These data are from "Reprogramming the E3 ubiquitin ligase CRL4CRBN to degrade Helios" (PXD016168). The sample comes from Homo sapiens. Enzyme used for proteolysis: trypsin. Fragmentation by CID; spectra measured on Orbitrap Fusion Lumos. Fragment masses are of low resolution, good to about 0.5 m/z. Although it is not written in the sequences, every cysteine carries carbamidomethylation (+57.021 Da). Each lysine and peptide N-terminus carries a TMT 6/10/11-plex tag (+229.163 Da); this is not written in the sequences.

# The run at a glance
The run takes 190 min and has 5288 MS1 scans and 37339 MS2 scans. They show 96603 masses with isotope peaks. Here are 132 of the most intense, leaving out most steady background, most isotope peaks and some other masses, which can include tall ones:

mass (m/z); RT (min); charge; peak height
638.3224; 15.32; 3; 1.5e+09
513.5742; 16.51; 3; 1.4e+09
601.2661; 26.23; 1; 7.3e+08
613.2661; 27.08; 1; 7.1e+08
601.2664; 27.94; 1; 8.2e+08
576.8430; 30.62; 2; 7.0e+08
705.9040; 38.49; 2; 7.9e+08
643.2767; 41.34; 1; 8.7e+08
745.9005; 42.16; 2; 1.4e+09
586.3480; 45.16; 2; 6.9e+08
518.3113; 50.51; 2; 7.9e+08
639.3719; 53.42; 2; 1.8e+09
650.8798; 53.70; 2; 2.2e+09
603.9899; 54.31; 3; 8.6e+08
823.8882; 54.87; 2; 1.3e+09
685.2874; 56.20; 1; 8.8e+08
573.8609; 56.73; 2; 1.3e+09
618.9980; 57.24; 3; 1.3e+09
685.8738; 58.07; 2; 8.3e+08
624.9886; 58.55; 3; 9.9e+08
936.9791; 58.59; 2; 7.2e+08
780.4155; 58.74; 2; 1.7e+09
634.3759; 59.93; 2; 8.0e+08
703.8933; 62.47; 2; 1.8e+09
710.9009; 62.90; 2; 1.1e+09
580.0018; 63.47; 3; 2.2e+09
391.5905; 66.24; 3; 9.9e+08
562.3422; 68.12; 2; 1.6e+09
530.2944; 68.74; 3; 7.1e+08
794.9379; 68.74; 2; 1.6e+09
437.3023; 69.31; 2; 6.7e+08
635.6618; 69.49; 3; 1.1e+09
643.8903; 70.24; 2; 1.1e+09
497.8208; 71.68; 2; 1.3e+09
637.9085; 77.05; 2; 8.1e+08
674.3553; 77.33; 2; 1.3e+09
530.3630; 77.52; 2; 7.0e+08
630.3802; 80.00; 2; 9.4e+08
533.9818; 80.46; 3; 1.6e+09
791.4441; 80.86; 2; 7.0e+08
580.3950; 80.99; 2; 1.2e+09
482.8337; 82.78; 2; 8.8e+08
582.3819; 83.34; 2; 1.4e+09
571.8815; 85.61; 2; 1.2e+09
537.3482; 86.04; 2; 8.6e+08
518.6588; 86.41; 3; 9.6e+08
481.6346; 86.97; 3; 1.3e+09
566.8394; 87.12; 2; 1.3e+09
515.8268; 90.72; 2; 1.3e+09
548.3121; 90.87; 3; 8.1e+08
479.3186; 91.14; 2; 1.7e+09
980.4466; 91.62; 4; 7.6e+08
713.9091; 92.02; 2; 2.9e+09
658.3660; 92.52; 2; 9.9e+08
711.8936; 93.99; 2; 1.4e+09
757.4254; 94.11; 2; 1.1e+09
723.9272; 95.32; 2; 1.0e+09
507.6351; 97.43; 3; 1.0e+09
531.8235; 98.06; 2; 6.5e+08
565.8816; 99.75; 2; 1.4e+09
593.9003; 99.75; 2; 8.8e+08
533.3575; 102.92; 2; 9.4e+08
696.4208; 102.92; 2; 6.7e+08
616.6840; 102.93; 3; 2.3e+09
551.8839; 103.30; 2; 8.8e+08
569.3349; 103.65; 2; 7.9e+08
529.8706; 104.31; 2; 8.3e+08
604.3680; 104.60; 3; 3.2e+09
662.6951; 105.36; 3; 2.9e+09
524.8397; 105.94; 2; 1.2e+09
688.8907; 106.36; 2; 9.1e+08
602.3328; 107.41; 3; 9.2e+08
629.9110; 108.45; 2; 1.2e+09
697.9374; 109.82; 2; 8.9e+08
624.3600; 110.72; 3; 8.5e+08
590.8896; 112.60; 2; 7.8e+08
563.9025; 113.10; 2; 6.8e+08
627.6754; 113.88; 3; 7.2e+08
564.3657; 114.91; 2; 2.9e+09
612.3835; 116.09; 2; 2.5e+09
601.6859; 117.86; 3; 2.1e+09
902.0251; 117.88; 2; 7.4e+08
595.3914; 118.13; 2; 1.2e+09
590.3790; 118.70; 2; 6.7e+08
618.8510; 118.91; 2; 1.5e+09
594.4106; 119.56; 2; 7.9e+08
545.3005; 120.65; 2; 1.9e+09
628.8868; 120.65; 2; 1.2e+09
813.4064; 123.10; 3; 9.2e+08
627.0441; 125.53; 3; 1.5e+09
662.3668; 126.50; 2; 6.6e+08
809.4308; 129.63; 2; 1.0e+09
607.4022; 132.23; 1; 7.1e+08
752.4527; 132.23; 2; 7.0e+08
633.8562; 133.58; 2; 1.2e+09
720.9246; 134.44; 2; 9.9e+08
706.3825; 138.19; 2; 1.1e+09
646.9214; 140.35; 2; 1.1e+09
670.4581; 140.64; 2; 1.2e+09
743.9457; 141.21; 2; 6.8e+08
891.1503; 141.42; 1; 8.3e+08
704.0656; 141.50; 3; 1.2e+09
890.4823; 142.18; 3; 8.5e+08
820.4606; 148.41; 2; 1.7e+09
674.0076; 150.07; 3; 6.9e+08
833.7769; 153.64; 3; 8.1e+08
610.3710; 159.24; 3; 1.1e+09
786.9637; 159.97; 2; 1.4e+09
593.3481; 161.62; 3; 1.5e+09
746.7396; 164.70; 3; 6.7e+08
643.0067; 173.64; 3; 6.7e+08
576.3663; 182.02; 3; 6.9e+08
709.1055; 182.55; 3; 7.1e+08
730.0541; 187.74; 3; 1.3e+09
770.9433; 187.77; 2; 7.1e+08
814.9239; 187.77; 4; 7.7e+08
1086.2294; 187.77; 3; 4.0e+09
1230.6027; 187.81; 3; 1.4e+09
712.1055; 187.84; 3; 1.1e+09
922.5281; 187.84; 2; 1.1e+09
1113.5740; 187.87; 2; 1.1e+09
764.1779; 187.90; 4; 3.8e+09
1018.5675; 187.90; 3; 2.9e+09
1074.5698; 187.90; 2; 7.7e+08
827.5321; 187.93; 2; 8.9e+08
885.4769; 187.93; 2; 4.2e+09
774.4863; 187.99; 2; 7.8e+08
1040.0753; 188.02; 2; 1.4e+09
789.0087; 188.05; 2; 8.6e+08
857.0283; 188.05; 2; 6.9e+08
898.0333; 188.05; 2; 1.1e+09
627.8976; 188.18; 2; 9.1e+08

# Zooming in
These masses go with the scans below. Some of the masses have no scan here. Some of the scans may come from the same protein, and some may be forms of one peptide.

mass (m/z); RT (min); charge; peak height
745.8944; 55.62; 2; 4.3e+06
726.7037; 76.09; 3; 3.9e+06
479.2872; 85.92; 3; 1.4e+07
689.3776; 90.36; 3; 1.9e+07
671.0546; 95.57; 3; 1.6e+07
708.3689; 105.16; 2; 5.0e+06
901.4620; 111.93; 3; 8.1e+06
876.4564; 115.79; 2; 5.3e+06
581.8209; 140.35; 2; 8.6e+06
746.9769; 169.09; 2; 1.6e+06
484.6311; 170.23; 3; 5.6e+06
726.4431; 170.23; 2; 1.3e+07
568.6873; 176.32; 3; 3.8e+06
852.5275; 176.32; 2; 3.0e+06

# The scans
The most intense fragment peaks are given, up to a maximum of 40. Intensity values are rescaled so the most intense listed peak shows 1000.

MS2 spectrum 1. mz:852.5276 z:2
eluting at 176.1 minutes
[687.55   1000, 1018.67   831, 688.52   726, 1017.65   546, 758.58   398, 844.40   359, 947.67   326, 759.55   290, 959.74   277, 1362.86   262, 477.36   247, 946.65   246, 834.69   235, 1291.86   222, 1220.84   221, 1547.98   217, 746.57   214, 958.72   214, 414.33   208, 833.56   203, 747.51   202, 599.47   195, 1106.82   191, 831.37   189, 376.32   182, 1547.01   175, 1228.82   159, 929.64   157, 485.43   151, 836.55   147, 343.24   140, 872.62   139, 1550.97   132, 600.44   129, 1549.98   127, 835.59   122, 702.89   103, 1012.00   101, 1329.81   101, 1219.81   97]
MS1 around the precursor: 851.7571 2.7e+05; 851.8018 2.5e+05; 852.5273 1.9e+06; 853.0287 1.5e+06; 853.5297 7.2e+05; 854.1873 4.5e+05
Best hit: LAANFSLAPITK
Estimated confidence: firm, 99%
From: Meiosis regulator and mRNA stability factor 1 (MARF1, Q9Y4F3)
Assignments:
[687.55   1000 [y4], 1018.67   831 [none], 688.52   726 [none], 1017.65   546 [b8], 758.58   398 [y5], 844.40   359 [precursor-NH3 2+], 947.67   326 [none], 759.55   290 [none], 959.74   277 [none], 1362.86   262 [none], 477.36   247 [y2], 946.65   246 [b7], 834.69   235 [none], 1291.86   222 [none], 1220.84   221 [none], 1547.98   217 [none], 746.57   214 [b5], 958.72   214 [y7], 414.33   208 [b2], 833.56   203 [b6], 747.51   202 [none], 599.47   195 [b4], 1106.82   191 [none], 831.37   189 [none], 376.32   182 [y1], 1547.01   175 [none], 1228.82   159 [none], 929.64   157 [b7-NH3], 485.43   151 [b3], 836.55   147 [none], 343.24   140 [b1], 872.62   139 [none], 1550.97   132 [none], 600.44   129 [none], 1549.98   127 [none], 835.59   122 [none], 702.89   103 [none], 1012.00   101 [none], 1329.81   101 [none], 1219.81   97 [y9]]

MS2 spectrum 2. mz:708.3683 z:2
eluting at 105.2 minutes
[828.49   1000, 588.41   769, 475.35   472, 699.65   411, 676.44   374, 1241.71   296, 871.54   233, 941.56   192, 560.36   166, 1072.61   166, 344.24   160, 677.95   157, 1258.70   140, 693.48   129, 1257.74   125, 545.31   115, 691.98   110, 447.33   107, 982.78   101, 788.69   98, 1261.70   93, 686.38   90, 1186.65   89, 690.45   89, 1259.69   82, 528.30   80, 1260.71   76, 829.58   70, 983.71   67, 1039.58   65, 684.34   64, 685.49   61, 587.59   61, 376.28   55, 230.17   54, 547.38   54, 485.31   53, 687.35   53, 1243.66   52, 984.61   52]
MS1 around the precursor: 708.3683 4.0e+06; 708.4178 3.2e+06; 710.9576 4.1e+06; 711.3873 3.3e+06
Best hit: NMIPWPASDR
Estimated confidence: firm, 99%
From: Semaphorin-4A (SEMA4A, Q9H3S1)
Assignments:
[828.49   1000 [y7], 588.41   769 [b3], 475.35   472 [b2], 699.65   411 [precursor-H2O 2+], 676.44   374 [none], 1241.71   296 [b9], 871.54   233 [b5], 941.56   192 [y8], 560.36   166 [a3], 1072.61   166 [y9], 344.24   160 [b1], 677.95   157 [none], 1258.70   140 [none], 693.48   129 [none], 1257.74   125 [none], 545.31   115 [y5], 691.98   110 [none], 447.33   107 [a2], 982.78   101 [none], 788.69   98 [none], 1261.70   93 [none], 686.38   90 [none], 1186.65   89 [none], 690.45   89 [none], 1259.69   82 [none], 528.30   80 [y5-NH3], 1260.71   76 [none], 829.58   70 [y7 isotope], 983.71   67 [none], 1039.58   65 [b7], 684.34   64 [none], 685.49   61 [b4], 587.59   61 [none], 376.28   55 [none], 230.17   54 [none], 547.38   54 [none], 485.31   53 [none], 687.35   53 [none], 1243.66   52 [none], 984.61   52 [none]]

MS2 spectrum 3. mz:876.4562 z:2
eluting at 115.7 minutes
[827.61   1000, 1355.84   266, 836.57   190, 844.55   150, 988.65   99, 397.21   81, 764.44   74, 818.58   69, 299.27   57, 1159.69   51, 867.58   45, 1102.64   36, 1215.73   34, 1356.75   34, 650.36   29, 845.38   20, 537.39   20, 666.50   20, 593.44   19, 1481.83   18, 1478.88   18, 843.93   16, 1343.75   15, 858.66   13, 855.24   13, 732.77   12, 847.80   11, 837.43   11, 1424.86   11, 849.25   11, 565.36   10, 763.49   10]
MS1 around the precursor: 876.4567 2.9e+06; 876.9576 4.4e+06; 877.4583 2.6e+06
Best hit: S[Phospho]PVGNPQLIQFSR
Estimated confidence: firm, 99%
From: Meiosis regulator and mRNA stability factor 1 (MARF1, Q9Y4F3)
Assignments:
[827.61   1000 [precursor-H3PO4 2+], 1355.84   266 [y12], 836.57   190 [none], 844.55   150 [b6-NH3], 988.65   99 [y8], 397.21   81 [b1], 764.44   74 [b5], 818.58   69 [none], 299.27   57 [none], 1159.69   51 [y10], 867.58   45 [precursor-H2O 2+], 1102.64   36 [none], 1215.73   34 [b9], 1356.75   34 [y12 isotope], 650.36   29 [none], 845.38   20 [b6-NH3 isotope], 537.39   20 [y4], 666.50   20 [b5-H3PO4], 593.44   19 [none], 1481.83   18 [none], 1478.88   18 [none], 843.93   16 [none], 1343.75   15 [b10], 858.66   13 [none], 855.24   13 [none], 732.77   12 [none], 847.80   11 [none], 837.43   11 [none], 1424.86   11 [none], 849.25   11 [none], 565.36   10 [a3], 763.49   10 [b6-H3PO4]]

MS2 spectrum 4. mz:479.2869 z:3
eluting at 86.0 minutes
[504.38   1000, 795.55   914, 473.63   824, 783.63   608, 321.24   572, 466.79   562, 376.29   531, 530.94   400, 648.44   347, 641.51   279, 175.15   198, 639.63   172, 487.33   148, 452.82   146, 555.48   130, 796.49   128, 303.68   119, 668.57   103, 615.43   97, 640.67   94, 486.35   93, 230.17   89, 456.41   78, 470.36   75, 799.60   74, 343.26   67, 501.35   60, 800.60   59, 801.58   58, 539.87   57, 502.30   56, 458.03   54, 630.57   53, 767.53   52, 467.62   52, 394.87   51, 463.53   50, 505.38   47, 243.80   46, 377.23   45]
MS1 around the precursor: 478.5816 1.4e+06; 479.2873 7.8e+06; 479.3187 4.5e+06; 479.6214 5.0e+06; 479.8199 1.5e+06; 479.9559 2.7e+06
Best hit: ALSFFHQK
Estimated confidence: firm, 99%
From: Semaphorin-4A (SEMA4A, Q9H3S1)
Assignments:
[504.38   1000 [y2], 795.55   914 [b5], 473.63   824 [precursor-H2O 3+], 783.63   608 [none], 321.24   572 [y3 2+], 466.79   562 [b6 2+], 376.29   531 [y1], 530.94   400 [b7 2+], 648.44   347 [b4], 641.51   279 [y3], 175.15   198 [none], 639.63   172 [none], 487.33   148 [y2-NH3], 452.82   146 [none], 555.48   130 [none], 796.49   128 [b5 isotope], 303.68   119 [none], 668.57   103 [none], 615.43   97 [none], 640.67   94 [none], 486.35   93 [y2-H2O], 230.17   89 [none], 456.41   78 [none], 470.36   75 [none], 799.60   74 [none], 343.26   67 [none], 501.35   60 [b3], 800.60   59 [none], 801.58   58 [none], 539.87   57 [none], 502.30   56 [none], 458.03   54 [none], 630.57   53 [none], 767.53   52 [none], 467.62   52 [none], 394.87   51 [y4 2+], 463.53   50 [none], 505.38   47 [y2 isotope], 243.80   46 [none], 377.23   45 [y1 isotope]]

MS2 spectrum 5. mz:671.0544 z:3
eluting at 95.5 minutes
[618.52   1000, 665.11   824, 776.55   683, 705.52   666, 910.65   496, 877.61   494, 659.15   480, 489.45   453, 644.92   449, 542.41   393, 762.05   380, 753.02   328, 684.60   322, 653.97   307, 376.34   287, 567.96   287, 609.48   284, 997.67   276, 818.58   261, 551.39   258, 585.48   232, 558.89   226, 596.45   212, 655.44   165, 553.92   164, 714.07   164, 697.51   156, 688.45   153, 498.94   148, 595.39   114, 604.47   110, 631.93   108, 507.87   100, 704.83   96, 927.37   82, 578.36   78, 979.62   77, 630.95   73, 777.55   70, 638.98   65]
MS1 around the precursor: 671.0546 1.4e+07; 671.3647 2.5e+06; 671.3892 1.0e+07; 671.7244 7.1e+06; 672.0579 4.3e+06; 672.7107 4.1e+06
Best hit: ILEVPESHTASELK
Estimated confidence: firm, 99%
From: Meiosis regulator and mRNA stability factor 1 (MARF1, Q9Y4F3)
Assignments:
[618.52   1000 [y3], 665.11   824 [none], 776.55   683 [y5], 705.52   666 [y4], 910.65   496 [b6], 877.61   494 [y6], 659.15   480 [none], 489.45   453 [y2], 644.92   449 [b10-H2O 2+], 542.41   393 [none], 762.05   380 [b12 2+], 753.02   328 [b12-H2O 2+], 684.60   322 [b4], 653.97   307 [b10 2+], 376.34   287 [y1], 567.96   287 [b8 2+], 609.48   284 [b9-H2O 2+], 997.67   276 [b7], 818.58   261 [b13 2+], 551.39   258 [y8 2+], 585.48   232 [b3], 558.89   226 [b8-H2O 2+], 596.45   212 [none], 655.44   165 [y10-H2O 2+], 553.92   164 [none], 714.07   164 [y11 2+], 697.51   156 [b11 2+], 688.45   153 [y4-NH3 or b11-H2O 2+], 498.94   148 [none], 595.39   114 [none], 604.47   110 [none], 631.93   108 [none], 507.87   100 [y7 2+], 704.83   96 [none], 927.37   82 [none], 578.36   78 [none], 979.62   77 [b7-H2O], 630.95   73 [none], 777.55   70 [y5 isotope], 638.98   65 [none]]

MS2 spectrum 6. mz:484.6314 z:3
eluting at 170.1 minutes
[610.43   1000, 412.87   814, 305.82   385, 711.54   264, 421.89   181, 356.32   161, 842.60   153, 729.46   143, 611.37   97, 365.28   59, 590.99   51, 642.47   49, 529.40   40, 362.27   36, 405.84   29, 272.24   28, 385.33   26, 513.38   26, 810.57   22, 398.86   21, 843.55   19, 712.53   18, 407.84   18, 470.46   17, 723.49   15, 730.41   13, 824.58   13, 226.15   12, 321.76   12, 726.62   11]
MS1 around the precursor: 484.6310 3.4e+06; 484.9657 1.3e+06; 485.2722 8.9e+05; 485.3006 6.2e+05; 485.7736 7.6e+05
Best hit: DIALSLPQLPR
Estimated confidence: firm, 99%
From: FAST kinase domain-containing protein 2, mitochondrial (FASTKD2, Q9NYY8)
Assignments:
[610.43   1000 [y5], 412.87   814 [b6-H2O 2+], 305.82   385 [y5 2+], 711.54   264 [b5-H2O], 421.89   181 [b6 2+], 356.32   161 [b5-H2O 2+], 842.60   153 [b6], 729.46   143 [b5], 611.37   97 [y5 isotope], 365.28   59 [b5 2+], 590.99   51 [b9 2+], 642.47   49 [b4], 529.40   40 [b3], 362.27   36 [y6 2+], 405.84   29 [y7 2+], 272.24   28 [y2], 385.33   26 [y3], 513.38   26 [y4], 810.57   22 [y7], 398.86   21 [none], 843.55   19 [b6 isotope], 712.53   18 [b5-H2O isotope], 407.84   18 [none], 470.46   17 [none], 723.49   15 [y6], 730.41   13 [b5 isotope], 824.58   13 [none], 226.15   12 [none], 321.76   12 [none], 726.62   11 [none]]

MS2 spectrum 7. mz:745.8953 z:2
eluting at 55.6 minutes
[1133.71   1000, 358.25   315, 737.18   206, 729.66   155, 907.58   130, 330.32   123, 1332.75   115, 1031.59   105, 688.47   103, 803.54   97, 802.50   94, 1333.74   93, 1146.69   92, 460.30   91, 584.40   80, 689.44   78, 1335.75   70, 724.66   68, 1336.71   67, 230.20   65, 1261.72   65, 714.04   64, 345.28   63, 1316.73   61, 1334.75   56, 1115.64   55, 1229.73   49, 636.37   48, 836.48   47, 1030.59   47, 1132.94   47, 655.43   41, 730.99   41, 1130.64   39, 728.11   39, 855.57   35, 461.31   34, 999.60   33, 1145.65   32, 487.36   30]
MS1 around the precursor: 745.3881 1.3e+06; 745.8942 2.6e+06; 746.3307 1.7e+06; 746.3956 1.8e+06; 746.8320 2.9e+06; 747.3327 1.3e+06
Best hit: QPEASIGSMVSR
Estimated confidence: firm, 99%
From: Structure-specific endonuclease subunit EME1 (EME1, Q96AY2)
Assignments:
[1133.71   1000 [y11], 358.25   315 [b1], 737.18   206 [precursor-H2O 2+], 729.66   155 [none], 907.58   130 [y9], 330.32   123 [a1], 1332.75   115 [none], 1031.59   105 [none], 688.47   103 [none], 803.54   97 [none], 802.50   94 [none], 1333.74   93 [none], 1146.69   92 [none], 460.30   91 [none], 584.40   80 [b3], 689.44   78 [none], 1335.75   70 [none], 724.66   68 [none], 1336.71   67 [none], 230.20   65 [none], 1261.72   65 [none], 714.04   64 [none], 345.28   63 [none], 1316.73   61 [b11], 1334.75   56 [none], 1115.64   55 [y11-H2O], 1229.73   49 [b10], 636.37   48 [y6], 836.48   47 [y8], 1030.59   47 [none], 1132.94   47 [none], 655.43   41 [b4], 730.99   41 [none], 1130.64   39 [b9], 728.11   39 [none], 855.57   35 [b6], 461.31   34 [none], 999.60   33 [b8], 1145.65   32 [none], 487.36   30 [none]]

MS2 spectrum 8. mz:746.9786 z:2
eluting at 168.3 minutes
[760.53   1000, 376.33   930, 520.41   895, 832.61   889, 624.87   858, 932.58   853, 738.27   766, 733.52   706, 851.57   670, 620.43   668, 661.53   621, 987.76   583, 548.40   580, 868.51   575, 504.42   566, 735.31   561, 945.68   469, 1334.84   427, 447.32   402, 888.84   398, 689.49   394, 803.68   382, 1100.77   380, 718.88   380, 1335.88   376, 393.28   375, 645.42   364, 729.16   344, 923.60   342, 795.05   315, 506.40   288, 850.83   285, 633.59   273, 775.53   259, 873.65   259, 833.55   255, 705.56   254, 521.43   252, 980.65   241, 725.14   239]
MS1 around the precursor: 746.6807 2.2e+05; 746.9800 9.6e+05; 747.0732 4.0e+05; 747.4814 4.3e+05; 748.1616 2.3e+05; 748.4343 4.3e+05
Best hit: YLNIVLTAK
Estimated confidence: firm, 99%
From: Conserved oligomeric Golgi complex subunit 1 (COG1, Q8WTW3)
Assignments:
[760.53   1000 [y5], 376.33   930 [y1], 520.41   895 [none], 832.61   889 [b5], 624.87   858 [none], 932.58   853 [none], 738.27   766 [precursor-H2O 2+], 733.52   706 [b4], 851.57   670 [none], 620.43   668 [b3], 661.53   621 [y4], 987.76   583 [y7], 548.40   580 [y3], 868.51   575 [none], 504.42   566 [none], 735.31   561 [none], 945.68   469 [b6], 1334.84   427 [none], 447.32   402 [y2], 888.84   398 [none], 689.49   394 [none], 803.68   382 [none], 1100.77   380 [y8], 718.88   380 [none], 1335.88   376 [none], 393.28   375 [b1], 645.42   364 [none], 729.16   344 [none], 923.60   342 [none], 795.05   315 [none], 506.40   288 [b2], 850.83   285 [none], 633.59   273 [none], 775.53   259 [none], 873.65   259 [y6], 833.55   255 [b5 isotope], 705.56   254 [a4], 521.43   252 [none], 980.65   241 [none], 725.14   239 [none]]

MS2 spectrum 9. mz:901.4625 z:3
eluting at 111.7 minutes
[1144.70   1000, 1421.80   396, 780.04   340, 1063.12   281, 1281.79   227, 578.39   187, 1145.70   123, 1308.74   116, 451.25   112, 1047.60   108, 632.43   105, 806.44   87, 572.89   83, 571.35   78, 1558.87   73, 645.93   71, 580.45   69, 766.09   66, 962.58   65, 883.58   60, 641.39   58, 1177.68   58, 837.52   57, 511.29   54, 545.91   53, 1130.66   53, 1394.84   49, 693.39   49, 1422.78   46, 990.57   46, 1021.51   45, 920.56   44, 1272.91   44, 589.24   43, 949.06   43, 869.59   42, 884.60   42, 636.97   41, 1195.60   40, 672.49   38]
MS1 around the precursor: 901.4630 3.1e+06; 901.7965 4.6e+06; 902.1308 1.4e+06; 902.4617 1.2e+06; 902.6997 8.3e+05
Best hit: FGGGGGGSGGTSSLIHPGALLDSQSTR
Estimated confidence: good, 90%
From: Meiosis regulator and mRNA stability factor 1 (MARF1, Q9Y4F3)
Assignments:
[1144.70   1000 [y11], 1421.80   396 [b15], 780.04   340 [b16 2+], 1063.12   281 [b22 2+], 1281.79   227 [y12], 578.39   187 [y5], 1145.70   123 [y11 isotope], 1308.74   116 [b14], 451.25   112 [none], 1047.60   108 [y10], 632.43   105 [none], 806.44   87 [y7 or b8], 572.89   83 [y11 2+], 571.35   78 [none], 1558.87   73 [b16], 645.93   71 [b14-H2O 2+], 580.45   69 [none], 766.09   66 [none], 962.58   65 [none], 883.58   60 [none], 641.39   58 [y12 2+], 1177.68   58 [b13-H2O], 837.52   57 [none], 511.29   54 [none], 545.91   53 [none], 1130.66   53 [none], 1394.84   49 [y13], 693.39   49 [y6], 1422.78   46 [b15 isotope], 990.57   46 [y9], 1021.51   45 [b11], 920.56   44 [none], 1272.91   44 [none], 589.24   43 [none], 949.06   43 [none], 869.59   42 [none], 884.60   42 [none], 636.97   41 [none], 1195.60   40 [b13], 672.49   38 [none]]

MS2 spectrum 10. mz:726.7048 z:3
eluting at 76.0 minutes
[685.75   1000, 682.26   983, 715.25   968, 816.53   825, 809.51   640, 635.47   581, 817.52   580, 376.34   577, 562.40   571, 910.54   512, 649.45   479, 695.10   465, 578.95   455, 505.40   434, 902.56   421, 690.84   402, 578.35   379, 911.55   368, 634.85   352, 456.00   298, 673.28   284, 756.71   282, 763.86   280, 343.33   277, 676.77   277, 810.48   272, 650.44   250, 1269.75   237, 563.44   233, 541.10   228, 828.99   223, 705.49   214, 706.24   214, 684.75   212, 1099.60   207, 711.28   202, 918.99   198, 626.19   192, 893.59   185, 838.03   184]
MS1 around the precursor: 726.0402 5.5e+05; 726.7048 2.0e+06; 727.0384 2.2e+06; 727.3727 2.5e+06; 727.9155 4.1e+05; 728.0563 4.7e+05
Best hit: LPCDTPGQGLTCSGEK
Estimated confidence: firm, 99%
From: Nuclear receptor coactivator 3 (NCOA3, Q9Y6Q9)
Assignments:
[685.75   1000 [b11 2+], 682.26   983 [y11 2+], 715.25   968 [none], 816.53   825 [b5], 809.51   640 [y5], 635.47   581 [none], 817.52   580 [none], 376.34   577 [y1], 562.40   571 [y3], 910.54   512 [y6], 649.45   479 [y4], 695.10   465 [none], 578.95   455 [none], 505.40   434 [y2], 902.56   421 [none], 690.84   402 [none], 578.35   379 [b9 2+], 911.55   368 [y6 isotope], 634.85   352 [b10 2+], 456.00   298 [y6 2+], 673.28   284 [none], 756.71   282 [b12-H2O 2+], 763.86   280 [none], 343.33   277 [b1], 676.77   277 [none], 810.48   272 [y5 isotope], 650.44   250 [y4 isotope], 1269.75   237 [none], 563.44   233 [y3 isotope], 541.10   228 [y8 2+ or b8-H2O 2+], 828.99   223 [none], 705.49   214 [none], 706.24   214 [none], 684.75   212 [none], 1099.60   207 [none], 711.28   202 [none], 918.99   198 [none], 626.19   192 [none], 893.59   185 [none], 838.03   184 [none]]

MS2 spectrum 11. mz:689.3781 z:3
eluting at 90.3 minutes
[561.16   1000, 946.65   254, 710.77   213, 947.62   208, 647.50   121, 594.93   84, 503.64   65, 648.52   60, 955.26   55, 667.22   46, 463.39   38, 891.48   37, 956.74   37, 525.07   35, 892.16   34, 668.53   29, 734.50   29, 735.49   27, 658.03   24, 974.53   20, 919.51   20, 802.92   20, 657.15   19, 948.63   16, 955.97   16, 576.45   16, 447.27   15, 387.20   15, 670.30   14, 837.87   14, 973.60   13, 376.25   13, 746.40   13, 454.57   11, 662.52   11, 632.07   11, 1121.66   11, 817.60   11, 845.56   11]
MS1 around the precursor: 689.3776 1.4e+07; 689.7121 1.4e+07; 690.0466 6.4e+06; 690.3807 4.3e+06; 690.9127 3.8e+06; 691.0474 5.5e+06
Best hit: YLLDRDDPSDALSK
Estimated confidence: firm, 99%
From: Nuclear receptor coactivator 3 (NCOA3, Q9Y6Q9)
Assignments:
[561.16   1000 [b7 2+], 946.65   254 [y7], 710.77   213 [b10 2+], 947.62   208 [none], 647.50   121 [y4], 594.93   84 [none], 503.64   65 [b6 2+], 648.52   60 [y4 isotope], 955.26   55 [none], 667.22   46 [y10 2+], 463.39   38 [y2], 891.48   37 [none], 956.74   37 [none], 525.07   35 [none], 892.16   34 [none], 668.53   29 [none], 734.50   29 [b4], 735.49   27 [none], 658.03   24 [y10-H2O 2+], 974.53   20 [none], 919.51   20 [none], 802.92   20 [none], 657.15   19 [none], 948.63   16 [none], 955.97   16 [none], 576.45   16 [none], 447.27   15 [none], 387.20   15 [none], 670.30   14 [none], 837.87   14 [none], 973.60   13 [none], 376.25   13 [none], 746.40   13 [none], 454.57   11 [none], 662.52   11 [none], 632.07   11 [none], 1121.66   11 [none], 817.60   11 [none], 845.56   11 [none]]

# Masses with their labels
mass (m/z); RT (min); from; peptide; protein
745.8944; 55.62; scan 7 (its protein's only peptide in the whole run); QPEASIGSMVSR; EME1 (rests on one peptide)
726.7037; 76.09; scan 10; LPCDTPGQGLTCSGEK; NCOA3
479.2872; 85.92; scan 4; ALSFFHQK; SEMA4A
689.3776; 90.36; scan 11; YLLDRDDPSDALSK; NCOA3
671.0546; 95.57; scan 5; ILEVPESHTASELK; MARF1
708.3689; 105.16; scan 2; NMIPWPASDR; SEMA4A
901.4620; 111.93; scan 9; FGGGGGGSGGTSSLIHPGALLDSQSTR; MARF1
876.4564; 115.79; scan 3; S[Phospho]PVGNPQLIQFSR; MARF1
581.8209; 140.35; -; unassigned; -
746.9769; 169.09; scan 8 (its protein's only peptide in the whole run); YLNIVLTAK; COG1 (rests on one peptide)
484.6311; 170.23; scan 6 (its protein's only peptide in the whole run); DIALSLPQLPR; FASTKD2 (rests on one peptide)
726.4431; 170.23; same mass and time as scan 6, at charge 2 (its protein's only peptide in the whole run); DIALSLPQLPR; FASTKD2 (rests on one peptide)
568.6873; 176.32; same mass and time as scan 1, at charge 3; LAANFSLAPITK; MARF1
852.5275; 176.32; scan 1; LAANFSLAPITK; MARF1

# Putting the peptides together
- Scans 1, 3, 5 and 9: 4 peptides of Meiosis regulator and mRNA stability factor 1 (MARF1, Q9Y4F3). These scans cover residues 116-142, 1093-1105, 1585-1598 and 1730-1741 of its 1742 residues.
- Scans 2 and 4: 2 peptides of Semaphorin-4A (SEMA4A, Q9H3S1). These scans cover residues 52-59 and 99-108 of its 761 residues.
- Scans 10 and 11: 2 peptides of Nuclear receptor coactivator 3 (NCOA3, Q9Y6Q9). These scans cover residues 20-35 and 740-753 of its 1424 residues.